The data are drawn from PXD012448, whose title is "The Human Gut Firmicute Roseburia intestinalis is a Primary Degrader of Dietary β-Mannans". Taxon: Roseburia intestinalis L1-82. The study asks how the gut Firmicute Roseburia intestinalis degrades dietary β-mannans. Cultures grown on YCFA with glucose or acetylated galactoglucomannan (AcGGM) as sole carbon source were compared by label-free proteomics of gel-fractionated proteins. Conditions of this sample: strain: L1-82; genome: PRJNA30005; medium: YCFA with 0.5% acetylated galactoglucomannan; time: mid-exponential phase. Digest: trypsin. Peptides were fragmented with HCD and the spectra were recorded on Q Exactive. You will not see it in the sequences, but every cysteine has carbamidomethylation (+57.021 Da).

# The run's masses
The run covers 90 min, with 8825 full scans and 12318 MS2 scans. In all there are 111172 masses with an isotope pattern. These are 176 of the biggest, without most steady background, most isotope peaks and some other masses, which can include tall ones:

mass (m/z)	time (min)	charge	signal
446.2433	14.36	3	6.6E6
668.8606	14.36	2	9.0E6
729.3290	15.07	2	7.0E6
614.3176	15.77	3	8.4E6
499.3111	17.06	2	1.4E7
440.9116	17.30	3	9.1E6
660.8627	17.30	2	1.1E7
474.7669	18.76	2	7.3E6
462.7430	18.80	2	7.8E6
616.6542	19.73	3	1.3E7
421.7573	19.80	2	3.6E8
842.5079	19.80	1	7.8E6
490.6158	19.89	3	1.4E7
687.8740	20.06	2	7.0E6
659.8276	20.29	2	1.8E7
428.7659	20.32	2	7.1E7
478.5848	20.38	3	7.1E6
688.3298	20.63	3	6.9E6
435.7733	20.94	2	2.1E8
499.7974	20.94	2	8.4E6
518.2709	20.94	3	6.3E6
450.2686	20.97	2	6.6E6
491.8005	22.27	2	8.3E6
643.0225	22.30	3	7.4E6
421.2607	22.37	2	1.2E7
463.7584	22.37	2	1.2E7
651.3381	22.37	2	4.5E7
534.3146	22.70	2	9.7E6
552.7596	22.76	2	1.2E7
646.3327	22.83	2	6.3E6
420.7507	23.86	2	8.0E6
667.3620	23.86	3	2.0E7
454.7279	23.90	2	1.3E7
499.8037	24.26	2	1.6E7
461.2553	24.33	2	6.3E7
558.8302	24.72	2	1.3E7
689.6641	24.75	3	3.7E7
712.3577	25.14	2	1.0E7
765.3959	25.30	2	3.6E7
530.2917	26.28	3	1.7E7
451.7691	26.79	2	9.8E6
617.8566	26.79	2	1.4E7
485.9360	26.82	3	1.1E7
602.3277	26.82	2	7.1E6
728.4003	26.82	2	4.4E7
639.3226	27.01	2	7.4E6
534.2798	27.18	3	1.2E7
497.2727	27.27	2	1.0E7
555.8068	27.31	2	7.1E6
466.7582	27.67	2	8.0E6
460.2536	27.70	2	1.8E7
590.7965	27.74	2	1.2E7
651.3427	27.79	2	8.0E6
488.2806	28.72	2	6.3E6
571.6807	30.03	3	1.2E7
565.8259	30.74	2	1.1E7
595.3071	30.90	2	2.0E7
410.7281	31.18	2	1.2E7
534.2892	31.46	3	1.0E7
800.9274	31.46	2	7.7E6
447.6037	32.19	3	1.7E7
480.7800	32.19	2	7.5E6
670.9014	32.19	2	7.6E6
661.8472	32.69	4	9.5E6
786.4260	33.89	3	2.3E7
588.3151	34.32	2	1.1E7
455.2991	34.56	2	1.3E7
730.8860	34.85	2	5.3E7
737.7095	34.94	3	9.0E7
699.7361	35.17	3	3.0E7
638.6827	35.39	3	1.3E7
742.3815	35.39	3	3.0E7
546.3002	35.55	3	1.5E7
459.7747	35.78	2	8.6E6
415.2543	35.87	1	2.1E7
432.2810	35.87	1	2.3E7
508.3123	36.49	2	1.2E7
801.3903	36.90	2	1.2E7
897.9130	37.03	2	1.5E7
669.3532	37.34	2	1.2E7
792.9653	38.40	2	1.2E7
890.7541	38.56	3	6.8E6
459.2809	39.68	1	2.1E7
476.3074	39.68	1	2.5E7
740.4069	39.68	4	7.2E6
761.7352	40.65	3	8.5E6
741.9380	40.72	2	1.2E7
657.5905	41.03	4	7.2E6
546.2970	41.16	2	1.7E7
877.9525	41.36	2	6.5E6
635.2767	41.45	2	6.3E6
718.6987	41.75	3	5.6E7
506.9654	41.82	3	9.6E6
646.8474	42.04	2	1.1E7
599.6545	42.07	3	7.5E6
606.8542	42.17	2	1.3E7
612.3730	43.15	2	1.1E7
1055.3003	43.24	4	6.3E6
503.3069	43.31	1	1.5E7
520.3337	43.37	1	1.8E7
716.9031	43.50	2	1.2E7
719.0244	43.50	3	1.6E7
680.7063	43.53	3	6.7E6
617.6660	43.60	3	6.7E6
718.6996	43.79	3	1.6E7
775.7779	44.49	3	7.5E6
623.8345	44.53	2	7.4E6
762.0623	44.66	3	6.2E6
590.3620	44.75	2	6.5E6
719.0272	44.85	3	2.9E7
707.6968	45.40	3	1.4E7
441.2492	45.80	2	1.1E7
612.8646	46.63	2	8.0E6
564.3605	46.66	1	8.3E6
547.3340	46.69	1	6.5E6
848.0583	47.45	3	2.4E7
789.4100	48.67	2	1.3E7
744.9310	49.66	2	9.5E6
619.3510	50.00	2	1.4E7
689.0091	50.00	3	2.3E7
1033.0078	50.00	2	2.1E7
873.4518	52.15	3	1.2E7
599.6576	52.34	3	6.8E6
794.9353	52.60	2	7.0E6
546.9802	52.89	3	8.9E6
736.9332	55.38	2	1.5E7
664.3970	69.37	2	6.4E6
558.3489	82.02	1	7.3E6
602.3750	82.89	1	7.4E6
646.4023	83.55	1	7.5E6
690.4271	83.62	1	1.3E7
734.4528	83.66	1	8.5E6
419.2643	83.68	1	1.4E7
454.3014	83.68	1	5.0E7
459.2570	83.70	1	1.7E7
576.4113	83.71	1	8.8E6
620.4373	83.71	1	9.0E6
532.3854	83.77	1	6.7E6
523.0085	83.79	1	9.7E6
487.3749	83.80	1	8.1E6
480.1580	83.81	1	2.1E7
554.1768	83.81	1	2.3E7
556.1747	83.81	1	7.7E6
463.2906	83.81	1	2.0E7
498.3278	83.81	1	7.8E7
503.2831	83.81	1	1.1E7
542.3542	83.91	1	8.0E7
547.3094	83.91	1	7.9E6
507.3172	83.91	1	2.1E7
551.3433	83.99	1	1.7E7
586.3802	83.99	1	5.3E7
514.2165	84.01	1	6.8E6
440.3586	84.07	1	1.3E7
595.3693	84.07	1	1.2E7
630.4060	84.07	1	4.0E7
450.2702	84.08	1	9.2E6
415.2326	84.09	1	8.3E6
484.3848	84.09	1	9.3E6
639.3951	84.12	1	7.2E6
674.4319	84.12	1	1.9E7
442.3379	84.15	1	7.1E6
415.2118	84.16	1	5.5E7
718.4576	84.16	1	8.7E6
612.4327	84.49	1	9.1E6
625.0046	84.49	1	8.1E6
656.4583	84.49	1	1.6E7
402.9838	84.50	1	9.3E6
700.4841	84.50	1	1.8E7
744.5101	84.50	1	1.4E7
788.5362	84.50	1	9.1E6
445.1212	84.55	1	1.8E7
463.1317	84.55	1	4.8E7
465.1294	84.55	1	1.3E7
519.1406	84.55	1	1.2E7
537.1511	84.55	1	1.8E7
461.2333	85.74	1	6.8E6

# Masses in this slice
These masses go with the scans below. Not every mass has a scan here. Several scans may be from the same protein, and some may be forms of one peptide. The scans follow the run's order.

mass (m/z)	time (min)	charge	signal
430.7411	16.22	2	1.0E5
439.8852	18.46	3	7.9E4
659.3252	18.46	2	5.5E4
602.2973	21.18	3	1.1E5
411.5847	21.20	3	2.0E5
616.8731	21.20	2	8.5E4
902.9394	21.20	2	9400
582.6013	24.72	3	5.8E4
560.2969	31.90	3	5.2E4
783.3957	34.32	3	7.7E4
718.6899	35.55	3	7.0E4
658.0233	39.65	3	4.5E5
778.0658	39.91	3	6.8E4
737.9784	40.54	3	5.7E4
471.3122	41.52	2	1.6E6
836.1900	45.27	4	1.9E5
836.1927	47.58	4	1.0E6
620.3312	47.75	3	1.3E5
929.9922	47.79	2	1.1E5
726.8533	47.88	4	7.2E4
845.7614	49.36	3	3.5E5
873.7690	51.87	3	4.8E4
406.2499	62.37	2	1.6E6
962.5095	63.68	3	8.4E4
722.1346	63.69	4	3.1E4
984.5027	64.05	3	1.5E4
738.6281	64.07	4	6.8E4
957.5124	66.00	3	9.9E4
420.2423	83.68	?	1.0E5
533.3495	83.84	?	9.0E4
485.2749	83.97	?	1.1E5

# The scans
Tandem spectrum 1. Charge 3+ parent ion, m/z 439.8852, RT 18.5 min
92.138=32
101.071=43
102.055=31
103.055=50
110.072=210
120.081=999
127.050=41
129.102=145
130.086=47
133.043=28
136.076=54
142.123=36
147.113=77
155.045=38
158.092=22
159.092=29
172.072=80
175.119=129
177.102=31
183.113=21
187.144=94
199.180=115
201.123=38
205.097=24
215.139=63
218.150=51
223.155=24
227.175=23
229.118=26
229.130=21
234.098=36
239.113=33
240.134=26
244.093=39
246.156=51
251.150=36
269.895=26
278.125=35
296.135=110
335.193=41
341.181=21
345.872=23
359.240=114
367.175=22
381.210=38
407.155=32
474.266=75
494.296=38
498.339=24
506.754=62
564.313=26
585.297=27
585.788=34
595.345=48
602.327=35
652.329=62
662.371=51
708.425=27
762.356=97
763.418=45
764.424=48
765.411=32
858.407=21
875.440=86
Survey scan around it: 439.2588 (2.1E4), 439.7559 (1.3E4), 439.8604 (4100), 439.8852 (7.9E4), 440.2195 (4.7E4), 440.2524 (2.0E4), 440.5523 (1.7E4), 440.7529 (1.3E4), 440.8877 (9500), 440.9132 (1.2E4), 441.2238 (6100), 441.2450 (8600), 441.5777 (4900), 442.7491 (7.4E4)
Peak assignments:
| m/z | ion |
|---|---|
| 175.119 | y1 +R |
| 246.156 | y2 +A |
| 359.240 | y3 +L |
| 474.266 | y4 +D |
| 602.327 | y5 +Q |
| 762.356 | y6 +C |
| 875.440 | y7 +L |
| 506.754 | y8^2 +H |
| 585.788 | y10^2 +GT |
| 205.097 | b2 +FG |
| 158.092 | y1-NH3 |
| 229.130 | y2-NH3 |
| 585.297 | y5-NH3 |
| 858.407 | y7-NH3 |
| 177.102 | a2 |
| 201.123 | int DL-CO |
| 223.155 | int HL-CO |
| 229.118 | int DL |
| 239.113 | int TH |
| 244.093 | int QD |
| 251.150 | int HL |
| 278.125 | int GTH-H2O |
| 296.135 | int GTH |
| 101.071 | imm. Q |
| 110.072 | imm. H |
| 120.081 | imm. F |
| 133.043 | imm. C(cam) |
Likeliest peptide: FGTHLCQDLAR (99%)
Source protein: Ktr system potassium uptake protein A (ktrA, C7G7C0)

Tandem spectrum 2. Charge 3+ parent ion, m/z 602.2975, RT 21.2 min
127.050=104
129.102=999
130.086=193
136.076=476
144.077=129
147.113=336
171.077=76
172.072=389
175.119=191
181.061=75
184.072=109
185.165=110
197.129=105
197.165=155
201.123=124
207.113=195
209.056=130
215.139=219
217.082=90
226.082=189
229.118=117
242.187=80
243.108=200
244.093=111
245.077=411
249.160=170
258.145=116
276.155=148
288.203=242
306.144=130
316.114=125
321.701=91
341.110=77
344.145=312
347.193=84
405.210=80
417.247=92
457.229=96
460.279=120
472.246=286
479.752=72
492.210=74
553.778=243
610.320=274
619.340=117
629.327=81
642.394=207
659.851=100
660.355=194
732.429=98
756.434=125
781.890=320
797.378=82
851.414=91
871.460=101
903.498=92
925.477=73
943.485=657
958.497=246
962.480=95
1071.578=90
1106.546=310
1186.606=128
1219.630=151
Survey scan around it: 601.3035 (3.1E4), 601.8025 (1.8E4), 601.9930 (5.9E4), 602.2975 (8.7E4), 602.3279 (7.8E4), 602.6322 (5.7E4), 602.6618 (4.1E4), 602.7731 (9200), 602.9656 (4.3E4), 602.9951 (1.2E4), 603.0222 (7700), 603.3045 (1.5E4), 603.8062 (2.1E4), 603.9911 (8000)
Peak assignments:
| m/z | ion |
|---|---|
| 147.113 | y1 +K |
| 276.155 | y2 +E |
| 347.193 | y3 +A |
| 460.279 | y4 +I |
| 943.485 | y8 |
| 472.246 | y8^2 |
| 1106.546 | y9 +Y |
| 553.778 | y9^2 |
| 1219.630 | y10 +I |
| 610.320 | y10^2 |
| 659.851 | y11^2 +V |
| 781.890 | y13^2 +DE |
| 172.072 | b2 +NG |
| 243.108 | b3 +A |
| 129.102 | y1-H2O |
| 130.086 | y1-NH3 |
| 258.145 | y2-H2O |
| 925.477 | y8-H2O |
| 226.082 | b3-NH3 |
| 341.110 | b4-NH3 |
| 144.077 | a2 |
| 201.123 | int EV-CO |
| 217.082 | int DE-CO |
| 229.118 | int EV |
| 244.093 | int GAD |
| 245.077 | int DE |
| 316.114 | int ADE |
| 344.145 | int DEV |
| 457.229 | int DEVI |
| 136.076 | imm. Y |
Likeliest peptide: NGADEVIYPDRDIAEK (99%)
Source protein: Ktr system potassium uptake protein A (ktrA, C7G7C0)
Looks chimeric with: KITGFADLSDNPKEIR/3 at m/z 601.99, with y1 175.119, b2 242.187, y2 288.203, y3 417.247, y5 642.394, y6 756.434, y7 871.460, y8 958.497, y9 1071.578, y10 1186.606

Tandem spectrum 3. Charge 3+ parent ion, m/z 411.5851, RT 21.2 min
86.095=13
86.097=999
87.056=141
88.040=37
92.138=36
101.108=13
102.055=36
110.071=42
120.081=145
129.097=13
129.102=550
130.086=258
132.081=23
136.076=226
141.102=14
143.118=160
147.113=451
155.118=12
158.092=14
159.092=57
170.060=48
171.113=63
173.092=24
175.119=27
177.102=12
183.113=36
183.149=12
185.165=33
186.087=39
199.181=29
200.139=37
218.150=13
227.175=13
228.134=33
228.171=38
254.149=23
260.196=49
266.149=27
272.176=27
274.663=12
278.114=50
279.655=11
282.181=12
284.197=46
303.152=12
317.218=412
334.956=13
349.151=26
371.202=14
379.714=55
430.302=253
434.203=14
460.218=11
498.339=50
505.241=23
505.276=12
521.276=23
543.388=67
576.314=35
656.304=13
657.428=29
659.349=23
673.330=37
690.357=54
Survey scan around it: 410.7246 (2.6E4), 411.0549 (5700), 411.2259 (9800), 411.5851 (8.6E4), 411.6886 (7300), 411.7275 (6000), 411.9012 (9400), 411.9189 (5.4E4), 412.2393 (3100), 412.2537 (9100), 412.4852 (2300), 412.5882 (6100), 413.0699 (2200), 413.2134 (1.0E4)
Peak assignments:
| m/z | ion |
|---|---|
| 147.113 | y1 +K |
| 260.196 | y2 +I |
| 317.218 | y3 +G |
| 430.302 | y4 +I |
| 543.388 | y5 +I |
| 657.428 | y6 +N |
| 228.171 | b2 +VK |
| 505.276 | b4 +YN |
| 576.314 | b5 +A |
| 690.357 | b6 +N |
| 129.102 | y1-H2O |
| 130.086 | y1-NH3 |
| 279.655 | b5-H2O^2 |
| 673.330 | b6-NH3 |
| 143.118 | int IG-CO |
| 158.092 | int NA-CO |
| 171.113 | int IG |
| 186.087 | int NA |
| 199.181 | int II-CO |
| 200.139 | int NI-CO |
| 227.175 | int II |
| 228.134 | int NI |
| 278.114 | int YN |
| 284.197 | int IIG |
| 349.151 | int YNA |
| 86.097 | imm. L/I |
| 87.056 | imm. N |
| 101.108 | imm. K |
| 136.076 | imm. Y |
Likeliest peptide: VKYNANIIGIK (99%)
Source protein: Ktr system potassium uptake protein A (ktrA, C7G7C0)

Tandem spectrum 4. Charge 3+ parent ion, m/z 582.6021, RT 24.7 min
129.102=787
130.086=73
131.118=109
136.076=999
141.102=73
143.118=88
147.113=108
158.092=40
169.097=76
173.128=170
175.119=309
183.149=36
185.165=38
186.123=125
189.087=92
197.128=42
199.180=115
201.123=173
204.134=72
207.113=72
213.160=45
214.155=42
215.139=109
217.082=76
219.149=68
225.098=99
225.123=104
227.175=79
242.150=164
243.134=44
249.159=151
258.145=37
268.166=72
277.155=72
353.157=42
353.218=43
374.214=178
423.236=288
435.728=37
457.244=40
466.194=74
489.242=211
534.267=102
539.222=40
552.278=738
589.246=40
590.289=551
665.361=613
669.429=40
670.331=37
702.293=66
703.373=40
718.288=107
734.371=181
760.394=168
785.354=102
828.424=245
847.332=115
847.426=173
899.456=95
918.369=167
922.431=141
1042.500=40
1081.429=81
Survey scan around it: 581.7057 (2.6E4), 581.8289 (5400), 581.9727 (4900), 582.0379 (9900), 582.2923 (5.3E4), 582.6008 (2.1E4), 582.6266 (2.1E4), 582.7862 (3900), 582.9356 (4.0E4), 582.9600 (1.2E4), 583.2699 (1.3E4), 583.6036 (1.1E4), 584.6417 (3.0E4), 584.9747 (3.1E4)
Peak assignments:
| m/z | ion |
|---|---|
| 175.119 | y1 +R |
| 423.236 | y3 +TF |
| 552.278 | y4 +E |
| 665.361 | y5 +I |
| 828.424 | y6 +Y |
| 899.456 | y7 +A |
| 217.082 | b2 +SE |
| 589.246 | b5 +KED |
| 718.288 | b6 +E |
| 847.332 | b7 +E |
| 918.369 | b8 +A |
| 1081.429 | b9 +Y |
| 158.092 | y1-NH3 |
| 534.267 | y4-H2O |
| 189.087 | a2 |
| 215.139 | int IE-CO |
| 225.123 | int IE-H2O |
| 243.134 | int IE |
| 249.159 | int YI-CO |
| 258.145 | int EK |
| 277.155 | int YI |
| 136.076 | imm. Y |
Likeliest peptide: SEKEDEEAYIETFR (99%)
Source protein: SCP2 domain-containing protein (RIL182_03879, C7G5S2)

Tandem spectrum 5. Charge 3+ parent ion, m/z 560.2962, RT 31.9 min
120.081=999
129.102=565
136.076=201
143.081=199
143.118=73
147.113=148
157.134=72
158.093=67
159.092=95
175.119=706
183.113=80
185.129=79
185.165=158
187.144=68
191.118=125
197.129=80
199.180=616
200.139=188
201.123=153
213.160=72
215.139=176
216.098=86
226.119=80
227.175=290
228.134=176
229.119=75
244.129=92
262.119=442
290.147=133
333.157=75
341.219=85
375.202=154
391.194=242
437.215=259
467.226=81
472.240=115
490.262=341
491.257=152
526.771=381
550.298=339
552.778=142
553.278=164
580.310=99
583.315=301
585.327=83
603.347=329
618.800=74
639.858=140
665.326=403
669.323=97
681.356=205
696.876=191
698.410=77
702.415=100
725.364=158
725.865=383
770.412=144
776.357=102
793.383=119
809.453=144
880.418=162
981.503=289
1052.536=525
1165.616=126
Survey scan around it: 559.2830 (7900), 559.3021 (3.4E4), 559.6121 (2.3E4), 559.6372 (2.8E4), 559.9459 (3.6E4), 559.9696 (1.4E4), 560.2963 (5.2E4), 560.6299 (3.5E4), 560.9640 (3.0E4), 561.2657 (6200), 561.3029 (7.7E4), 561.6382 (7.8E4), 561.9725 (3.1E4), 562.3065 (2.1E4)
Peak assignments:
| m/z | ion |
|---|---|
| 175.119 | y1 +R |
| 290.147 | y2 +D |
| 437.215 | y3 +F |
| 550.298 | y4 +L |
| 665.326 | y5 +D |
| 793.383 | y6 +Q |
| 880.418 | y7 +S |
| 227.175 | b2 +IL |
| 585.327 | b5 +KDD |
| 698.410 | b6 +L |
| 158.093 | y1-NH3 |
| 776.357 | y6-NH3 |
| 199.180 | a2 |
| 472.240 | int LKDD |
| 120.081 | imm. F |
Likeliest peptide: ILKDDLTSQDLFDR (99%)
Source protein: Aminotransferase (cobD_2, C7GCU0)

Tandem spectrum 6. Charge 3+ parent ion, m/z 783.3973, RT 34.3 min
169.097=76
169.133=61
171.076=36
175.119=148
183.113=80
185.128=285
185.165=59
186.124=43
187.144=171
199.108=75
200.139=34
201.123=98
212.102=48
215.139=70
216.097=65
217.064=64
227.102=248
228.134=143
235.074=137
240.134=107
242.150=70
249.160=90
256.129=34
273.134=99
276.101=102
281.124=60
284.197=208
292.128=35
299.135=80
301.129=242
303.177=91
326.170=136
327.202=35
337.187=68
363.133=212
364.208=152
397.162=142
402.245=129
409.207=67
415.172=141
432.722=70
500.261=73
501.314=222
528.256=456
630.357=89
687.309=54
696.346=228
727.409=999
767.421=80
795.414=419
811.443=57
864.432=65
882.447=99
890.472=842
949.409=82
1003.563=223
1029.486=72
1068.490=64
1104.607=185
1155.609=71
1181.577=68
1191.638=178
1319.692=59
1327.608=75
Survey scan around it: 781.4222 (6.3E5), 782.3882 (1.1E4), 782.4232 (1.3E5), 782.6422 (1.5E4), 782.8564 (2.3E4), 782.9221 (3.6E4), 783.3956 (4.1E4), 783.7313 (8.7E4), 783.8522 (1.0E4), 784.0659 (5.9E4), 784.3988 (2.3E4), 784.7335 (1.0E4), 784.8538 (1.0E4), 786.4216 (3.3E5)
Peak assignments:
| m/z | ion |
|---|---|
| 175.119 | y1 +R |
| 303.177 | y3 +AG |
| 402.245 | y4 +V |
| 501.314 | y5 +V |
| 630.357 | y6 +E |
| 727.409 | y7 +P |
| 364.208 | y7^2 |
| 890.472 | y8 +Y |
| 1003.563 | y9 +I |
| 1104.607 | y10 +T |
| 1191.638 | y11 +S |
| 1319.692 | y12 +Q |
| 301.129 | b2 +HY |
| 415.172 | b3 +N |
| 528.256 | b4 +L |
| 696.346 | b6 +PA |
| 795.414 | b7 +V |
| 882.447 | b8 +S |
| 1029.486 | b9 +M(+15.99) |
| 397.162 | b3-H2O |
| 864.432 | b8-H2O |
| 432.722 | b8-H2O^2 |
| 1327.608 | b12-H2O |
| 273.134 | a2 |
| 500.261 | a4 |
| 767.421 | a7 |
| 169.097 | int PA |
| 187.144 | int TI-CO |
| 199.108 | int PE-CO |
| 200.139 | int NL-CO |
| 215.139 | int TI |
| 216.097 | int QS |
| 217.064 | int SM(+15.99)-H2O |
| 227.102 | int PE |
| 228.134 | int NL |
| 235.074 | int SM(+15.99) |
| 276.101 | int M(+15.99)Q |
| 326.170 | int PEV |
| 327.202 | int VVAG |
| 363.133 | int SM(+15.99)Q |
Likeliest peptide: HYNLPAVSM(+15.99)QSTIYPEVVAGR (99%)
Source protein: Acetylxylan esterase (axe2, C7G6F8)

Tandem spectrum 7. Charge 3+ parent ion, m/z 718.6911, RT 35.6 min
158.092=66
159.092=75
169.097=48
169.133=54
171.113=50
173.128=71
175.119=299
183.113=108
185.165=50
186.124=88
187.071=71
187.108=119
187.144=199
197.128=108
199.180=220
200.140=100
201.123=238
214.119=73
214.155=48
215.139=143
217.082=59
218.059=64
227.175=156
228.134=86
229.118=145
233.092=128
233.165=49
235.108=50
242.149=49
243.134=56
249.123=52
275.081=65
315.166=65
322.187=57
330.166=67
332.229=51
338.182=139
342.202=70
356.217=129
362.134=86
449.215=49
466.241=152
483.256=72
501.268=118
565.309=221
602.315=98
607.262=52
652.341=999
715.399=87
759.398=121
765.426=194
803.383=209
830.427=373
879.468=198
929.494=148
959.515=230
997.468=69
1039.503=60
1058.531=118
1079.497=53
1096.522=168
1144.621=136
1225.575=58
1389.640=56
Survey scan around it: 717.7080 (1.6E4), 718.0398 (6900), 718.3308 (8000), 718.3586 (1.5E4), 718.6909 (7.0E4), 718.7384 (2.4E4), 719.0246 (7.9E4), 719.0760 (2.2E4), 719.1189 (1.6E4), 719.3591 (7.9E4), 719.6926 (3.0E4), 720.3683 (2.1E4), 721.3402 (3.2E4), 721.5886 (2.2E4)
Peak assignments:
| m/z | ion |
|---|---|
| 175.119 | y1 +R |
| 338.182 | y2 +Y |
| 466.241 | y3 +Q |
| 565.309 | y4 +V |
| 652.341 | y5 +S |
| 765.426 | y6 +I |
| 879.468 | y7 +N |
| 1039.503 | y8 +C |
| 1096.522 | y9 +G |
| 186.124 | b2 +KG |
| 501.268 | b5 +DSI |
| 602.315 | b6 +T |
| 715.399 | b7 +L |
| 830.427 | b8 +D |
| 929.494 | b9 +V |
| 1058.531 | b10 +E |
| 1389.640 | b13 +GCN |
| 158.092 | y1-NH3 |
| 449.215 | y3-NH3 |
| 1079.497 | y9-NH3 |
| 169.097 | b2-NH3 |
| 483.256 | b5-H2O |
| 173.128 | int SI-CO |
| 183.113 | int SI-H2O |
| 187.071 | int EG |
| 187.108 | int SV |
| 187.144 | int IT-CO |
| 197.128 | int IT-H2O |
| 200.140 | int NI-CO |
| 201.123 | int SI |
| 215.139 | int IT |
| 218.059 | int GC |
| 228.134 | int NI |
| 229.118 | int LD |
| 275.081 | int CN |
| 315.166 | int NIS |
| 330.166 | int TLD |
Likeliest peptide: KGDSITLDVEGCNISVQYR (99%)
Source protein: Acetylxylan esterase (axe2, C7G6F8)

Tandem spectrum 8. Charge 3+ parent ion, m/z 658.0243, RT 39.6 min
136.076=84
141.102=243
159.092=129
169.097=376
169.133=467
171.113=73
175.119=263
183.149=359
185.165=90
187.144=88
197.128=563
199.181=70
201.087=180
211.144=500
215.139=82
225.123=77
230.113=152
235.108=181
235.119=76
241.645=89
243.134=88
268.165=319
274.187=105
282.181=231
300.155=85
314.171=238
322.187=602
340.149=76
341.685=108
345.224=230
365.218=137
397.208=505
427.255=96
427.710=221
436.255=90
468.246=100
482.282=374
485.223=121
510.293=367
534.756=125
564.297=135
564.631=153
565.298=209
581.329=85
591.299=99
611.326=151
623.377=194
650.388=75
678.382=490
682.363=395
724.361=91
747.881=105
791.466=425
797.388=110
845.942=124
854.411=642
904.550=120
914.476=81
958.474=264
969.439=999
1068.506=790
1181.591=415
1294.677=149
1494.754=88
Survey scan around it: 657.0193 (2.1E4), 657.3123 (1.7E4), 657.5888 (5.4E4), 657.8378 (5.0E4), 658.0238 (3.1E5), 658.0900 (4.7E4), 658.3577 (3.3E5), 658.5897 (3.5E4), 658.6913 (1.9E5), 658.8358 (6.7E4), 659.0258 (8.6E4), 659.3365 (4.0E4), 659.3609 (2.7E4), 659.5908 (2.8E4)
Peak assignments:
| m/z | ion |
|---|---|
| 175.119 | y1 +R |
| 274.187 | y2 +V |
| 345.224 | y3 +A |
| 482.282 | y4 +H |
| 241.645 | y4^2 |
| 611.326 | y5 +E |
| 682.363 | y6 +A |
| 341.685 | y6^2 |
| 797.388 | y7 +D |
| 854.411 | y8 +G |
| 427.710 | y8^2 |
| 969.439 | y9 +D |
| 485.223 | y9^2 |
| 1068.506 | y10 +V |
| 534.756 | y10^2 |
| 1181.591 | y11 +I |
| 591.299 | y11^2 |
| 1294.677 | y12 +I |
| 1494.754 | y14 +AE |
| 747.881 | y14^2 |
| 845.942 | y16^2 +PV |
| 564.297 | y16^3 |
| 211.144 | b2 +LP |
| 282.181 | b3 +A |
| 678.382 | b7 |
| 791.466 | b8 +I |
| 904.550 | b9 +I |
| 183.149 | a2 |
| 650.388 | a7 |
| 141.102 | int PA-CO |
| 169.097 | int PA |
| 169.133 | int PV-CO |
| 171.113 | int VA |
| 197.128 | int PV |
| 201.087 | int AE |
| 215.139 | int EI-CO |
| 225.123 | int EI-H2O |
| 243.134 | int EI |
| 268.165 | int APV |
| 300.155 | int VAE |
| 314.171 | int AEI |
| 365.218 | int PAPV |
| 397.208 | int PVAE |
| 427.255 | int AEII |
| 436.255 | int PAPVA |
| 510.293 | int PVAEI |
| 565.298 | int PAPVAE |
| 623.377 | int PVAEII |
| 564.631 | y16^3 M+1 |
Likeliest peptide: LPAPVAEIIVDGDAEHAVR (99%)
Source protein: Acetylxylan esterase (axe2, C7G6F8)

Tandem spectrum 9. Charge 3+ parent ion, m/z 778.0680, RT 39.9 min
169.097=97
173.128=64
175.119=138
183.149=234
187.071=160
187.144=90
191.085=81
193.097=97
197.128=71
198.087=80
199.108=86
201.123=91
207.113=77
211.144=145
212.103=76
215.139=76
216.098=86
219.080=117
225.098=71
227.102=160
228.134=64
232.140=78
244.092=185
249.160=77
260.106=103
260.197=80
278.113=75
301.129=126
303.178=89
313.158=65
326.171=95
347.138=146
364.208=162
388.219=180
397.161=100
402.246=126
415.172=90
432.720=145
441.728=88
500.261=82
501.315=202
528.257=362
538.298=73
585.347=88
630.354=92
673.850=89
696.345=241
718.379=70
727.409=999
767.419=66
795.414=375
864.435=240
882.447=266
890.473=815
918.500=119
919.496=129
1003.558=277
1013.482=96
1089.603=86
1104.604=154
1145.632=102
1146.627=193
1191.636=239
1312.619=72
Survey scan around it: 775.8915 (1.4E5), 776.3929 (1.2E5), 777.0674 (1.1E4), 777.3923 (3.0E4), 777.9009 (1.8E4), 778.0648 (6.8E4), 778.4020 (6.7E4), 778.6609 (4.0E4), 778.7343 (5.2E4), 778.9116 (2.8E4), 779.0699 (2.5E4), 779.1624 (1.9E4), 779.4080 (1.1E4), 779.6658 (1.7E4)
Against scan 6, this peptide measures about 15.99 Da lighter. Recurring here: that scan's y5, y6, y7, y7^2, y8, y9, y10 and y11. Shifted by that mass: scan 6's b9 to 1013.482.
Peak assignments:
| m/z | ion |
|---|---|
| 175.119 | y1 +R |
| 232.140 | y2 +G |
| 303.178 | y3 +A |
| 402.246 | y4 +V |
| 501.315 | y5 +V |
| 630.354 | y6 +E |
| 727.409 | y7 +P |
| 364.208 | y7^2 |
| 890.473 | y8 +Y |
| 1003.558 | y9 +I |
| 1104.604 | y10 +T |
| 1191.636 | y11 +S |
| 301.129 | b2 +HY |
| 415.172 | b3 +N |
| 528.257 | b4 +L |
| 313.158 | b5^2 +P |
| 696.345 | b6 +A |
| 795.414 | b7 +V |
| 882.447 | b8 +S |
| 441.728 | b8^2 |
| 1013.482 | b9 +M |
| 397.161 | b3-H2O |
| 864.435 | b8-H2O |
| 432.720 | b8-H2O^2 |
| 500.261 | a4 |
| 767.419 | a7 |
| 169.097 | int PA |
| 183.149 | int LP-CO |
| 187.144 | int TI-CO |
| 191.085 | int SM-CO |
| 197.128 | int TI-H2O |
| 198.087 | int QS-H2O |
| 199.108 | int PE-CO |
| 211.144 | int LP |
| 215.139 | int TI |
| 216.098 | int QS |
| 219.080 | int SM |
| 227.102 | int PE |
| 228.134 | int NL |
| 260.106 | int MQ |
| 278.113 | int YN |
| 326.171 | int PEV |
| 347.138 | int SMQ |
Likeliest peptide: HYNLPAVSMQSTIYPEVVAGR (99%)
Source protein: Acetylxylan esterase (axe2, C7G6F8)

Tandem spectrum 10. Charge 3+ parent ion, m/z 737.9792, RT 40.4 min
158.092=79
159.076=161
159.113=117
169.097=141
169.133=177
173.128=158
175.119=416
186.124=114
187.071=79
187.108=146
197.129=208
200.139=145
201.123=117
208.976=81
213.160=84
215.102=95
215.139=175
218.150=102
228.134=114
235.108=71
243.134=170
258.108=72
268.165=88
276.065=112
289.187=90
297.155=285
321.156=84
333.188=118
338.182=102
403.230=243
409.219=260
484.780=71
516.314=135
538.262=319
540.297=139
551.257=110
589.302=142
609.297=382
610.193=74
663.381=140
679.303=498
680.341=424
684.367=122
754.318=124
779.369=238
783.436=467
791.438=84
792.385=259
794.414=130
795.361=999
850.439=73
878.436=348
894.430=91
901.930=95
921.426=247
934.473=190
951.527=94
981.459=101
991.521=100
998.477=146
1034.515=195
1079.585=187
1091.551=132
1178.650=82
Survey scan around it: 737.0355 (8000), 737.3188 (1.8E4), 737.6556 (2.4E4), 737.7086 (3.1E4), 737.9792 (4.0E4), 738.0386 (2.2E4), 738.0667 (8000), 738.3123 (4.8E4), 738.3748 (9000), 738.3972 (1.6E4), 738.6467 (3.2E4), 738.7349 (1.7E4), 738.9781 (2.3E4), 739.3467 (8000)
Peak assignments: no assignments
Likeliest peptide: no confident match

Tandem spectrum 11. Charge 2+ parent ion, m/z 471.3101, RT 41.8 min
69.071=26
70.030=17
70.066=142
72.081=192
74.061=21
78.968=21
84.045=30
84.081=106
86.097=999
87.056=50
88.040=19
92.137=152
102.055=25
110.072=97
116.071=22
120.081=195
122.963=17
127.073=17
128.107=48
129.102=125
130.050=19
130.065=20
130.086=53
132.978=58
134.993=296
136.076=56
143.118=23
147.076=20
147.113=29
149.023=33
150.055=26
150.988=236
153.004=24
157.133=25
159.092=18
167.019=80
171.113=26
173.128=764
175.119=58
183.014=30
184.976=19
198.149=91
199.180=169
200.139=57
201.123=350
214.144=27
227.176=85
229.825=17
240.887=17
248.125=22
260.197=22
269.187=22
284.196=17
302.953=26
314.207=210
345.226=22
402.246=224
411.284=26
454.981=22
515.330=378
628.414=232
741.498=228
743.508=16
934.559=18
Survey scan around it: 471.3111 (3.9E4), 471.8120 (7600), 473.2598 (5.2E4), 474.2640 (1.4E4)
Peak assignments:
| m/z | ion |
|---|---|
| 175.119 | y1 +R |
| 345.226 | y3 +LG |
| 402.246 | y4 +G |
| 515.330 | y5 +I |
| 628.414 | y6 +I |
| 741.498 | y7 +L |
| 201.123 | b2 +SI |
| 314.207 | b3 +L |
| 173.128 | a2 |
| 143.118 | int IG-CO |
| 171.113 | int IG |
| 199.180 | int IL-CO |
| 227.176 | int IL |
| 284.196 | int IIG |
| 86.097 | imm. L/I |
Likeliest peptide: SILIIGLGR (99%)
Source protein: Ktr system potassium uptake protein A (ktrA, C7G7C0)

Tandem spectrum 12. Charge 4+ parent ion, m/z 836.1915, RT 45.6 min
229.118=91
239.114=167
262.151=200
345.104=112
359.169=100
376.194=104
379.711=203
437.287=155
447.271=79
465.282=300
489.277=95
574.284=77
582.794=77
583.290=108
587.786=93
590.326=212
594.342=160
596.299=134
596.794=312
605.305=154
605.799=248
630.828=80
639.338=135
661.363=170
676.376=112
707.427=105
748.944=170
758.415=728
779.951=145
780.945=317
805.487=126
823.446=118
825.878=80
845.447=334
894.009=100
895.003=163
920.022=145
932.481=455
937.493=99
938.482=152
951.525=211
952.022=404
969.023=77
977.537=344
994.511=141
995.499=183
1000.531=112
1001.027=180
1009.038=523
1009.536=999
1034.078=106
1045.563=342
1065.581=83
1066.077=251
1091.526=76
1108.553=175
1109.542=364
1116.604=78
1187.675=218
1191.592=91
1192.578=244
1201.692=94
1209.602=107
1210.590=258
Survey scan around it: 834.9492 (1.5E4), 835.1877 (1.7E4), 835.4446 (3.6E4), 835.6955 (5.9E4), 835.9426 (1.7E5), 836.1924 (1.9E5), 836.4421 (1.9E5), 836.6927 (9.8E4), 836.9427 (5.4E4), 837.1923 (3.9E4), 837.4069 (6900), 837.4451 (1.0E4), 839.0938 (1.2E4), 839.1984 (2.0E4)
Peak assignments: no assignments
Likeliest peptide: unidentified

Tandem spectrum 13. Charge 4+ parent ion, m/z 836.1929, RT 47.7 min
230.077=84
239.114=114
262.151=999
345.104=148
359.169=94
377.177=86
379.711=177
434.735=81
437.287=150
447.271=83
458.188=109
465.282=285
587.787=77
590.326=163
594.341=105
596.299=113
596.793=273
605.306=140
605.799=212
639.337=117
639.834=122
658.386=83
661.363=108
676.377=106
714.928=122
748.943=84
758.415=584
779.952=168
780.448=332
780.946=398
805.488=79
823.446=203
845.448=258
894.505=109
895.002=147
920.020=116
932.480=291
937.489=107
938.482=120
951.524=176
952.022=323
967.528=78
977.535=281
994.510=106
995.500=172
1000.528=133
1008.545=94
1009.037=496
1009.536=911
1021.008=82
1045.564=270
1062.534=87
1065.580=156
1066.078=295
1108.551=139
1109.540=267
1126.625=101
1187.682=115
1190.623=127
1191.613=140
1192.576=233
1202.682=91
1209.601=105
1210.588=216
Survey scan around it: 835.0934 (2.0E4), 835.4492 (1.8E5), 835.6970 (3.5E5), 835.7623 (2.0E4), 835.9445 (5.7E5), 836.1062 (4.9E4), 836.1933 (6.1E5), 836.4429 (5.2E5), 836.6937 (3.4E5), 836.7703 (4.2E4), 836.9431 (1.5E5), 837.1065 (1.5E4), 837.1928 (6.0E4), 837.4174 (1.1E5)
Peak assignments:
| m/z | ion |
|---|---|
| 845.448 | y7 |
| 1045.564 | y9 +TV |
| 1009.037 | y17^2 |
| 1209.601 | b11 |
| 1000.528 | y17-NH3^2 |
| 1192.576 | b11-NH3 |
| 1009.536 | y17^2 M+1 |
Likeliest peptide: ELATVFTNFSVDQRVKMELSTVIYSGHLR via the M+1 peak (55%)
Source protein: Class I SAM-dependent methyltransferase (DW856_16820, A0A3R6DXQ1), if the peptide is right

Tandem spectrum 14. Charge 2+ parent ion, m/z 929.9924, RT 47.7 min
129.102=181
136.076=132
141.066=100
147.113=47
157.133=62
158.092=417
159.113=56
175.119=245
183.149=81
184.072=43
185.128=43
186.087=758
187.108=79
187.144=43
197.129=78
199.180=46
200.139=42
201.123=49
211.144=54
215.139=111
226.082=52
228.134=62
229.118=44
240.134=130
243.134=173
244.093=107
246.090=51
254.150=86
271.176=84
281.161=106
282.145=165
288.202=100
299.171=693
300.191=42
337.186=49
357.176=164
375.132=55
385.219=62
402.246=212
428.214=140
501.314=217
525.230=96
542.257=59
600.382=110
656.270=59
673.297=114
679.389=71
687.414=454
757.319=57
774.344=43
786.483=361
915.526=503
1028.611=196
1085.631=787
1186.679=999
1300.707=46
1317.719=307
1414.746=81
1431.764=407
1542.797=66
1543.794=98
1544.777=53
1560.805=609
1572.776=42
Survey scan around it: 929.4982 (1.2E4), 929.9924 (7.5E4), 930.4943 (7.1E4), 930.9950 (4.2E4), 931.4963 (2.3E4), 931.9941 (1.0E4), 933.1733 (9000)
Peak assignments:
| m/z | ion |
|---|---|
| 175.119 | y1 +R |
| 288.202 | y2 +I |
| 402.246 | y3 +N |
| 501.314 | y4 +V |
| 600.382 | y5 +V |
| 687.414 | y6 +S |
| 786.483 | y7 +V |
| 915.526 | y8 +E |
| 1028.611 | y9 +L |
| 1085.631 | y10 +G |
| 1186.679 | y11 +T |
| 1317.719 | y12 +M |
| 1431.764 | y13 +N |
| 1560.805 | y14 +E |
| 186.087 | b2 +NA |
| 299.171 | b3 +I |
| 428.214 | b4 +E |
| 542.257 | b5 +N |
| 673.297 | b6 +M |
| 774.344 | b7 +T |
| 385.219 | y3-NH3 |
| 1414.746 | y13-NH3 |
| 1542.797 | y14-H2O |
| 281.161 | b3-H2O |
| 282.145 | b3-NH3 |
| 525.230 | b5-NH3 |
| 656.270 | b6-NH3 |
| 757.319 | b7-NH3 |
| 158.092 | a2 |
| 271.176 | a3 |
| 157.133 | int AI-CO |
| 159.113 | int VS-CO |
| 185.128 | int AI |
| 187.108 | int VS |
| 200.139 | int NI-CO |
| 201.123 | int EV-CO |
| 215.139 | int IE-CO |
| 226.082 | int EN-H2O |
| 228.134 | int NI |
| 229.118 | int EV |
| 243.134 | int IE |
| 244.093 | int EN |
| 246.090 | int NM |
| 357.176 | int IEN |
| 375.132 | int ENM |
| 1543.794 | y14-H2O M+1 |
Likeliest peptide: NAIENMTGLEVSVVNIR (99%)
Source protein: Alkaline shock protein 23 (RIL182_01729, C7GCC7)

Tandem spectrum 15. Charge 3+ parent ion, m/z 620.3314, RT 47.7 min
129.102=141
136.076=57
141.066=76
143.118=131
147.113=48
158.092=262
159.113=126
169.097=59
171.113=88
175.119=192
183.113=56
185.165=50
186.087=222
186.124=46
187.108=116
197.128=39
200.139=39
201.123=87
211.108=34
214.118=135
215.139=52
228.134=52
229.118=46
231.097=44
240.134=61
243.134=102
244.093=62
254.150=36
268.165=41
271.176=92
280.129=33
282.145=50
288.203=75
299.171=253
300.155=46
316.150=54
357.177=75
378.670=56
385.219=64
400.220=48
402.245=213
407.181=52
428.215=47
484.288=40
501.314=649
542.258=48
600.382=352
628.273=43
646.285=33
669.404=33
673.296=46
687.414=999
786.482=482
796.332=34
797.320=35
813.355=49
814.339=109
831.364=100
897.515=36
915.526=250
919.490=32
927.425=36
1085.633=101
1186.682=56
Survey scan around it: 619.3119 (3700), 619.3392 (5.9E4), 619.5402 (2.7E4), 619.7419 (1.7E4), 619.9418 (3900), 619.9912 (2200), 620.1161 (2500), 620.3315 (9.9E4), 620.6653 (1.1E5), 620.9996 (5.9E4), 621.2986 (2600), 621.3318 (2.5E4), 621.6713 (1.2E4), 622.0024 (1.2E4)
Same neutral mass as scan 14, at another charge and at about the same time. Recurring here: scan 14's y3, y4, y5, y6, y7, y8, y10 and y11.
Peak assignments:
| m/z | ion |
|---|---|
| 175.119 | y1 +R |
| 288.203 | y2 +I |
| 402.245 | y3 +N |
| 501.314 | y4 +V |
| 600.382 | y5 +V |
| 687.414 | y6 +S |
| 786.482 | y7 +V |
| 915.526 | y8 +E |
| 1085.633 | y10 +GL |
| 1186.682 | y11 +T |
| 186.087 | b2 +NA |
| 299.171 | b3 +I |
| 428.215 | b4 +E |
| 542.258 | b5 +N |
| 673.296 | b6 +M |
| 831.364 | b8 +TG |
| 385.219 | y3-NH3 |
| 484.288 | y4-NH3 |
| 669.404 | y6-H2O |
| 897.515 | y8-H2O |
| 282.145 | b3-NH3 |
| 813.355 | b8-H2O |
| 814.339 | b8-NH3 |
| 927.425 | b9-NH3 |
| 158.092 | a2 |
| 271.176 | a3 |
| 400.220 | a4 |
| 143.118 | int GL-CO |
| 159.113 | int VS-CO |
| 169.097 | int VS-H2O |
| 171.113 | int GL |
| 186.124 | int VN-CO |
| 187.108 | int VS |
| 200.139 | int NI-CO |
| 201.123 | int EV-CO |
| 211.108 | int EV-H2O |
| 214.118 | int VN |
| 215.139 | int IE-CO |
| 228.134 | int NI |
| 229.118 | int EV |
| 243.134 | int IE |
| 244.093 | int EN |
| 300.155 | int GLE |
| 316.150 | int EVS |
| 357.177 | int IEN |
Likeliest peptide: NAIENMTGLEVSVVNIR (99%)
Source protein: Alkaline shock protein 23 (RIL182_01729, C7GCC7)

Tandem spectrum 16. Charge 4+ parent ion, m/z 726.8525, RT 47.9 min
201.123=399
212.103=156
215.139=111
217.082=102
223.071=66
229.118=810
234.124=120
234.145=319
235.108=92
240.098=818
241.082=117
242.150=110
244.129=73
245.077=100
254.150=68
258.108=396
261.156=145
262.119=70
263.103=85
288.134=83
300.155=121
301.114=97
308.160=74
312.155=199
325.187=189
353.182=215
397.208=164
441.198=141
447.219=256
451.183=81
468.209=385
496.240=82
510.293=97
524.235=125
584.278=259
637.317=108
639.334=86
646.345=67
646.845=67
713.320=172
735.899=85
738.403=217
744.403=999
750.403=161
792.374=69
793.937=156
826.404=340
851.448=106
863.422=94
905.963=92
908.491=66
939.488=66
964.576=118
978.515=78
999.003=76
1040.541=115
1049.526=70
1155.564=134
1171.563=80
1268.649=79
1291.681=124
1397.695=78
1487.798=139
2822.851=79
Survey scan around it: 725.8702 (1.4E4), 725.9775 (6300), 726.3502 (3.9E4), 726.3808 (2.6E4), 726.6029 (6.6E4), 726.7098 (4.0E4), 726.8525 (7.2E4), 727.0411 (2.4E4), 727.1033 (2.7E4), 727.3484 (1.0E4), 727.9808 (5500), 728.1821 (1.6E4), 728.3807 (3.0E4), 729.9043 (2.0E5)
Peak assignments:
| m/z | ion |
|---|---|
| 261.156 | y2 +NK |
| 447.219 | y4 +GE |
| 584.278 | y5 +H |
| 713.320 | y6 +E |
| 826.404 | y7 +L |
| 939.488 | y8 +I |
| 1040.541 | y9 +T |
| 1155.564 | y10 +D |
| 1268.649 | y11 +L |
| 1397.695 | y12 +E |
| 905.963 | y16^2 |
| 999.003 | y17^2 +W |
| 1049.526 | y18^2 +T |
| 1171.563 | y20^2 +DE |
| 229.118 | b2 +LD |
| 300.155 | b3 +A |
| 244.129 | y2-NH3 |
| 201.123 | a2 |
| 301.114 | int DAN |
Likeliest peptide: LDANFDETWGDKLELDTILEHGENK via the M+2 peak (95%)
Source protein: Acetylxylan esterase (axe2, C7G6F8)

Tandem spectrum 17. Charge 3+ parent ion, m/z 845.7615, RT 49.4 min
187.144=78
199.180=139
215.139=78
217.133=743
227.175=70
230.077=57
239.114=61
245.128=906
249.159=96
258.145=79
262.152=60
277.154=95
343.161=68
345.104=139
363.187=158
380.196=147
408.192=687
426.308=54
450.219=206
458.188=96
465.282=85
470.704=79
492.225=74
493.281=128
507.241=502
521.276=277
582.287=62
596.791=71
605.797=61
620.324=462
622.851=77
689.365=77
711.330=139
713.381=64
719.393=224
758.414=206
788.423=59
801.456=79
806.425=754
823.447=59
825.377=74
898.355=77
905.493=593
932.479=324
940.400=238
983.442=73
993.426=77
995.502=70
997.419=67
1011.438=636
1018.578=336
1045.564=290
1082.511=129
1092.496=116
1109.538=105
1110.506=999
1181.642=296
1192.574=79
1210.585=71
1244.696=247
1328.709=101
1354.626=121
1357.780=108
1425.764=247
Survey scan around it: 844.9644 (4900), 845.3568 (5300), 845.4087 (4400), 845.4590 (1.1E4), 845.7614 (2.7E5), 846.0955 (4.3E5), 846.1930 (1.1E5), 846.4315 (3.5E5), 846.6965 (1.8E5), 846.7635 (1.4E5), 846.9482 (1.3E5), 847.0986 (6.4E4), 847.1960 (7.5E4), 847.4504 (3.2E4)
Peak assignments:
| m/z | ion |
|---|---|
| 363.187 | y3 +SEK |
| 450.219 | y4 +S |
| 507.241 | y5 +G |
| 620.324 | y6 +I |
| 719.393 | y7 +V |
| 806.425 | y8 +S |
| 905.493 | y9 +V |
| 1018.578 | y10 +L |
| 1181.642 | y11 +Y |
| 1328.709 | y12 +F |
| 1425.764 | y13 +P |
| 713.381 | y13^2 |
| 215.139 | b2 +LT |
| 582.287 | b5 +ETH |
| 711.330 | b6 +E |
| 825.377 | b7 +N |
| 940.400 | b8 +D |
| 470.704 | b8^2 |
| 1011.438 | b9 +A |
| 1110.506 | b10 +V |
| 1354.626 | b12 +PF |
| 258.145 | y2-H2O |
| 993.426 | b9-H2O |
| 1092.496 | b10-H2O |
| 187.144 | a2 |
| 983.442 | a9 |
| 1082.511 | a10 |
| 217.133 | int PF-CO |
| 230.077 | int ND |
| 239.114 | int TH |
| 245.128 | int PF |
| 249.159 | int YL-CO |
| 277.154 | int YL |
| 408.192 | int PFY |
| 521.276 | int PFYL |
Likeliest peptide: LTETHENDAVPFYLVSVIGSSEK (99%)
Source protein: Acetylxylan esterase (axe2, C7G6F8)

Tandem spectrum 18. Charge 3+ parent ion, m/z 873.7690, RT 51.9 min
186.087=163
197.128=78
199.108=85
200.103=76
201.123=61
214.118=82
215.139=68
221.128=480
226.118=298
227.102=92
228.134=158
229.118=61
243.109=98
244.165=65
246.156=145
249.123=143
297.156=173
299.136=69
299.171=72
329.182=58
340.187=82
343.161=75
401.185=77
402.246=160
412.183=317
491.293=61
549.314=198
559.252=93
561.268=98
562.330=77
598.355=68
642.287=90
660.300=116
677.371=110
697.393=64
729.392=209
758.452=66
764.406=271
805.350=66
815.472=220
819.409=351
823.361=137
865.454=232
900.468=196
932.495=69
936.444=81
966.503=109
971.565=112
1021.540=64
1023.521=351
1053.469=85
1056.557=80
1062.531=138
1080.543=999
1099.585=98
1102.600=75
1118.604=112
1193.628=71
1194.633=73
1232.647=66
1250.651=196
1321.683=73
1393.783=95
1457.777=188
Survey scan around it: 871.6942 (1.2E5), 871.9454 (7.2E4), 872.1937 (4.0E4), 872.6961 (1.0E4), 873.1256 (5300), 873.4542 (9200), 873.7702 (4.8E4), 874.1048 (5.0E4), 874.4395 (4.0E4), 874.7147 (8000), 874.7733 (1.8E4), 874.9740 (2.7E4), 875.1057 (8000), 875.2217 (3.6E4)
Peak assignments:
| m/z | ion |
|---|---|
| 246.156 | y2 +AR |
| 402.246 | y4 +GV |
| 549.314 | y5 +F |
| 677.371 | y6 +Q |
| 764.406 | y7 +S |
| 865.454 | y8 +T |
| 966.503 | y9 +T |
| 1023.521 | y10 +G |
| 1080.543 | y11 +G |
| 1193.628 | y12 +I |
| 1250.651 | y13 +G |
| 1321.683 | y14 +A |
| 249.123 | b2 +TF |
| 660.300 | b6 |
| 1062.531 | y11-H2O |
| 1232.647 | y13-H2O |
| 642.287 | b6-H2O |
| 1053.469 | b9-H2O |
| 221.128 | a2 |
| 186.087 | int NA |
| 200.103 | int QA |
| 226.118 | int PQ |
| 228.134 | int IN |
| 243.109 | int NAG |
| 297.156 | int PQA |
| 299.171 | int INA |
| 412.183 | int PQAD |
| 559.252 | int PQADF |
| 1194.633 | y12 M+1 |
Likeliest peptide: TFPQADFTYINAGIGGTTSQFGVAR (99%)
Source protein: Acetylxylan esterase (axe2, C7G6F8)
Looks chimeric with: AKELGVTPMATWVAGALGGVEPEIM(+15.99)GVGPVASTRK/4 at m/z 874.72, with b3 329.182, y4 491.293, y5 562.330, b6 598.355, y7 758.452, y8 815.472, y10 971.565, b11 1099.585, y11 1118.604, y14 1457.777

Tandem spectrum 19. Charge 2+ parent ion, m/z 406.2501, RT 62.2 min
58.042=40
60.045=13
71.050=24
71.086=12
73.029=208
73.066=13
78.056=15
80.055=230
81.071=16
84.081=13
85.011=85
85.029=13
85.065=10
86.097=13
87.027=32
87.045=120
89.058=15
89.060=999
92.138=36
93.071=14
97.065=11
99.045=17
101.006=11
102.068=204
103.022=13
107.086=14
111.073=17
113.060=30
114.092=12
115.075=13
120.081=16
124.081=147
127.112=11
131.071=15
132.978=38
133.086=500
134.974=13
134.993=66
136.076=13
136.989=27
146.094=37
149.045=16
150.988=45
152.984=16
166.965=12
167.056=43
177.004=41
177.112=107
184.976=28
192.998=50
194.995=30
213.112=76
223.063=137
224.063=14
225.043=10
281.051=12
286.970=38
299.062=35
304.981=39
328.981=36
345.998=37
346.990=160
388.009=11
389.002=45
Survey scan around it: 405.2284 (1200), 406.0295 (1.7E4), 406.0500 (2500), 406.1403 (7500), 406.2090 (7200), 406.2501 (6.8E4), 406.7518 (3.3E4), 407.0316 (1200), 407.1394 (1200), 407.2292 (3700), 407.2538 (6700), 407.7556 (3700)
Peak assignments: no assignments
Likeliest peptide: unknown

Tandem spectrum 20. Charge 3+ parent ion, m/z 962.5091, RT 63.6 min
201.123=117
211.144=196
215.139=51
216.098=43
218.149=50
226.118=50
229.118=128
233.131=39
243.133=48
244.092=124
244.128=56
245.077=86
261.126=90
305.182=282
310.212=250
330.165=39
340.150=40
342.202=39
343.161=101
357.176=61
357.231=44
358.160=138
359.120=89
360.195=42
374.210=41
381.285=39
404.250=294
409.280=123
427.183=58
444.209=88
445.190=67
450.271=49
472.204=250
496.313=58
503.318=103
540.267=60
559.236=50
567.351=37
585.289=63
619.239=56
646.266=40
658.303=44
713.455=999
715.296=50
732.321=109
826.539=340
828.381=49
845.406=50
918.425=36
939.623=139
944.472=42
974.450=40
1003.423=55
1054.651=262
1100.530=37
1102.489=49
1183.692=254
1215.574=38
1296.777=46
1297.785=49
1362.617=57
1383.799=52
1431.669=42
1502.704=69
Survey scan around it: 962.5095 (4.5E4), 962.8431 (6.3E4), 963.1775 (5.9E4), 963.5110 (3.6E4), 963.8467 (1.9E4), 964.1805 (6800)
Peak assignments:
| m/z | ion |
|---|---|
| 218.149 | y2 +AK |
| 305.182 | y3 +S |
| 404.250 | y4 +V |
| 503.318 | y5 +V |
| 713.455 | y7 +PL |
| 357.231 | y7^2 |
| 826.539 | y8 +L |
| 939.623 | y9 +L |
| 1054.651 | y10 +D |
| 1183.692 | y11 +E |
| 1296.777 | y12 +L |
| 1383.799 | y13 +S |
| 229.118 | b2 +LD |
| 343.161 | b3 +N |
| 472.204 | b4 +E |
| 585.289 | b5 +I |
| 732.321 | b6 +M(+15.99) |
| 845.406 | b7 +I |
| 944.472 | b8 +V |
| 1431.669 | b12 |
| 1502.704 | b13 +A |
| 715.296 | b6-NH3 |
| 828.381 | b7-NH3 |
| 201.123 | a2 |
| 444.209 | a4 |
| 211.144 | int LP |
| 215.139 | int EI-CO |
| 216.098 | int NE-CO |
| 233.131 | int IM(+15.99)-CO |
| 243.133 | int EI |
| 244.092 | int NE |
| 244.128 | int DK |
| 245.077 | int DE |
| 261.126 | int IM(+15.99) |
| 310.212 | int PLV |
| 330.165 | int SLE |
| 340.150 | int LED-H2O |
| 342.202 | int DLL |
| 357.176 | int NEI |
| 358.160 | int LED |
| 359.120 | int DNE |
| 360.195 | int M(+15.99)IV |
| 374.210 | int IM(+15.99)I |
| 409.280 | int PLVV |
| 445.190 | int SLED |
| 496.313 | int PLVVS |
| 567.351 | int PLVVSA |
| 1297.785 | y12 M+1 |
Likeliest peptide: LDNEIM(+15.99)IVDKDEASLEDLLPLVVSAK (99%)
Source protein: Ktr system potassium uptake protein A (ktrA, C7G7C0)

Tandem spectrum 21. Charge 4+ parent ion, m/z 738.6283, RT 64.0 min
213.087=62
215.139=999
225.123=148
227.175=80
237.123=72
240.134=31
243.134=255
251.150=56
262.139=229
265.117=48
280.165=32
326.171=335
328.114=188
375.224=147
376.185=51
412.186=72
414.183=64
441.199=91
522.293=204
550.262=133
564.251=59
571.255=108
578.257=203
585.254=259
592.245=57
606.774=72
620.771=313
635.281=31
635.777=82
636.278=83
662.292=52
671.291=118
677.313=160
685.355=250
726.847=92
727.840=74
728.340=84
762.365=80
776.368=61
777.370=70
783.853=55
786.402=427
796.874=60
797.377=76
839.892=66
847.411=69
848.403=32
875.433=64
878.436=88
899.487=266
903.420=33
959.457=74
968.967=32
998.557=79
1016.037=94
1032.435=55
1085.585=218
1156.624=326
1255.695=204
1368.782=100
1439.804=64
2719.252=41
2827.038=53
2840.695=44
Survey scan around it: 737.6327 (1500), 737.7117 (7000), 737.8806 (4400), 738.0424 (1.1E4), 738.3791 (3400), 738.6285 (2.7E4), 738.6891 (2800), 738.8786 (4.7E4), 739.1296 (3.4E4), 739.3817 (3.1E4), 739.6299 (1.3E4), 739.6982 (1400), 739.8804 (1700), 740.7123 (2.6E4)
Peak assignments:
| m/z | ion |
|---|---|
| 262.139 | y2 +DK |
| 375.224 | y3 +L |
| 522.293 | y4 +F |
| 685.355 | y5 +Y |
| 786.402 | y6 +T |
| 899.487 | y7 +I |
| 998.557 | y8 +V |
| 1085.585 | y9 +S |
| 1156.624 | y10 +A |
| 1255.695 | y11 +V |
| 1368.782 | y12 +L |
| 1439.804 | y13 +A |
| 1016.037 | y19^2 |
| 243.134 | b2 +EI |
| 671.291 | b6 |
| 225.123 | b2-H2O |
| 326.171 | b3-H2O |
| 903.420 | b8-H2O |
| 783.853 | b15-NH3^2 |
| 839.892 | b16-H2O^2 |
| 968.967 | b19-NH3^2 |
| 215.139 | a2 |
| 213.087 | int PD |
| 237.123 | int TY-CO |
| 251.150 | int LH |
| 265.117 | int TY |
| 328.114 | int PDD |
| 376.185 | int FLD |
| 412.186 | int TYF |
| 441.199 | int PDDL |
| 578.257 | int PDDLH |
| 592.245 | int PNDAGH |
Likeliest peptide: EITPDDLHPNDAGHALVASVITYFLDK (99%)
Source protein: Acetylxylan esterase (axe2, C7G6F8)

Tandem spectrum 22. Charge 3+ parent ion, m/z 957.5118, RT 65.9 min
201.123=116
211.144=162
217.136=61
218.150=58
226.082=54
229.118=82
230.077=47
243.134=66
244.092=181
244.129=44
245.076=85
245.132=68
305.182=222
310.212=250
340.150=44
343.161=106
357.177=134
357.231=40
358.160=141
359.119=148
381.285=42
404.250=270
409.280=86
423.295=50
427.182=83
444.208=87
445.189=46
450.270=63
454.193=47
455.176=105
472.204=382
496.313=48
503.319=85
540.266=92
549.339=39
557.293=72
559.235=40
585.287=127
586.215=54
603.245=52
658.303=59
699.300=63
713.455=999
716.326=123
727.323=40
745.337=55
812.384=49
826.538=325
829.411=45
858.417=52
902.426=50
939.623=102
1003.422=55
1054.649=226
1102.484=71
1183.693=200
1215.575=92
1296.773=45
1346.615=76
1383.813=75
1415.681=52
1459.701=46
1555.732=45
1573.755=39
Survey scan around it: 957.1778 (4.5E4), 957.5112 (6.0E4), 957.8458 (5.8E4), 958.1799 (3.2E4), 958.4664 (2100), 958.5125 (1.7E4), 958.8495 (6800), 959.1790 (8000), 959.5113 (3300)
Peak assignments:
| m/z | ion |
|---|---|
| 218.150 | y2 +AK |
| 305.182 | y3 +S |
| 404.250 | y4 +V |
| 503.319 | y5 +V |
| 713.455 | y7 +PL |
| 357.231 | y7^2 |
| 826.538 | y8 +L |
| 939.623 | y9 +L |
| 1054.649 | y10 +D |
| 1183.693 | y11 +E |
| 1296.773 | y12 +L |
| 1383.813 | y13 +S |
| 229.118 | b2 +LD |
| 343.161 | b3 +N |
| 472.204 | b4 +E |
| 585.287 | b5 +I |
| 716.326 | b6 +M |
| 829.411 | b7 +I |
| 1415.681 | b12 |
| 454.193 | b4-H2O |
| 455.176 | b4-NH3 |
| 699.300 | b6-NH3 |
| 812.384 | b7-NH3 |
| 1555.732 | b14-H2O |
| 201.123 | a2 |
| 444.208 | a4 |
| 557.293 | a5 |
| 211.144 | int LP |
| 217.136 | int IM-CO |
| 226.082 | int NE-H2O |
| 230.077 | int DN |
| 243.134 | int EI |
| 244.092 | int NE |
| 244.129 | int DK |
| 245.076 | int DE |
| 245.132 | int IM |
| 310.212 | int PLV |
| 340.150 | int LED-H2O |
| 357.177 | int NEI |
| 358.160 | int LED |
| 359.119 | int DNE |
| 409.280 | int PLVV |
| 423.295 | int LPLV |
| 445.189 | int SLED |
| 496.313 | int PLVVS |
Likeliest peptide: LDNEIMIVDKDEASLEDLLPLVVSAK via the M+1 peak (99%)
Source protein: Ktr system potassium uptake protein A (ktrA, C7G7C0)

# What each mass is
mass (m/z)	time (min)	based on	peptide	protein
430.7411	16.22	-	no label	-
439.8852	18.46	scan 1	FGTHLCQDLAR	ktrA
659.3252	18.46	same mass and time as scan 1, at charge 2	FGTHLCQDLAR	ktrA
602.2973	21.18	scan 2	NGADEVIYPDRDIAEK	ktrA
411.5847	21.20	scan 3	VKYNANIIGIK	ktrA
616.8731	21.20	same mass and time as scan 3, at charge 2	VKYNANIIGIK	ktrA
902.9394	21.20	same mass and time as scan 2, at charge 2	NGADEVIYPDRDIAEK	ktrA
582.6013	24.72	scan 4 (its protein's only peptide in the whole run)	SEKEDEEAYIETFR	SCP2 domain-containing protein (C7G5S2) (rests on one peptide)
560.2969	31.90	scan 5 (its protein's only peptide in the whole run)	ILKDDLTSQDLFDR	Aminotransferase (C7GCU0) (rests on one peptide)
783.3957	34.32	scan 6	HYNLPAVSM(+15.99)QSTIYPEVVAGR	axe2
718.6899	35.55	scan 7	KGDSITLDVEGCNISVQYR	axe2
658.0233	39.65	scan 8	LPAPVAEIIVDGDAEHAVR	axe2
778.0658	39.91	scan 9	HYNLPAVSMQSTIYPEVVAGR	axe2
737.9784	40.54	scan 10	no label	-
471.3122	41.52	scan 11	SILIIGLGR	ktrA
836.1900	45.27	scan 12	no label	-
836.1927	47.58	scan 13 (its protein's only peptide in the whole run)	ELATVFTNFSVDQRVKMELSTVIYSGHLR via the M+1 peak (uncertain)	Class I SAM-dependent methyltransferase (A0A3R6DXQ1), if the peptide is right (rests on one peptide)
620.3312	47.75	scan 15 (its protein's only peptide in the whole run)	NAIENMTGLEVSVVNIR	Alkaline shock protein 23 (C7GCC7) (rests on one peptide)
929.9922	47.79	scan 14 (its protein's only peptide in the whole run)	NAIENMTGLEVSVVNIR	Alkaline shock protein 23 (C7GCC7) (rests on one peptide)
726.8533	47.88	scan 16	LDANFDETWGDKLELDTILEHGENK via the M+2 peak	axe2
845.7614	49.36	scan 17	LTETHENDAVPFYLVSVIGSSEK	axe2
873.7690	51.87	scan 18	TFPQADFTYINAGIGGTTSQFGVAR	axe2
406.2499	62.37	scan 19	likely a PEG-type polymer or detergent, one of a series 44.026 Da apart in neutral mass	-
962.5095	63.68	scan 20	LDNEIM(+15.99)IVDKDEASLEDLLPLVVSAK	ktrA
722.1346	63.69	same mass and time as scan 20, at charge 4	LDNEIM(+15.99)IVDKDEASLEDLLPLVVSAK	ktrA
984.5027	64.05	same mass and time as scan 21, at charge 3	EITPDDLHPNDAGHALVASVITYFLDK	axe2
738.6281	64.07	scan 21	EITPDDLHPNDAGHALVASVITYFLDK	axe2
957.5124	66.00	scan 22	LDNEIMIVDKDEASLEDLLPLVVSAK via the M+1 peak	ktrA
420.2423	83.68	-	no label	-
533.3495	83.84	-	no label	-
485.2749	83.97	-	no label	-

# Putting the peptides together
- Scans 1, 2, 3, 11, 20 and 22: 5 peptides of Ktr system potassium uptake protein A (ktrA, C7G7C0). These scans cover residues 3-48, 111-126 and 169-179 of its 216 residues.
- Scans 6, 7, 8, 9, 16, 17, 18 and 21: 7 peptides of Acetylxylan esterase (axe2, C7G6F8). These scans cover residues 66-90, 161-181, 186-212, 276-294, 299-342 and 350-372 of its 372 residues.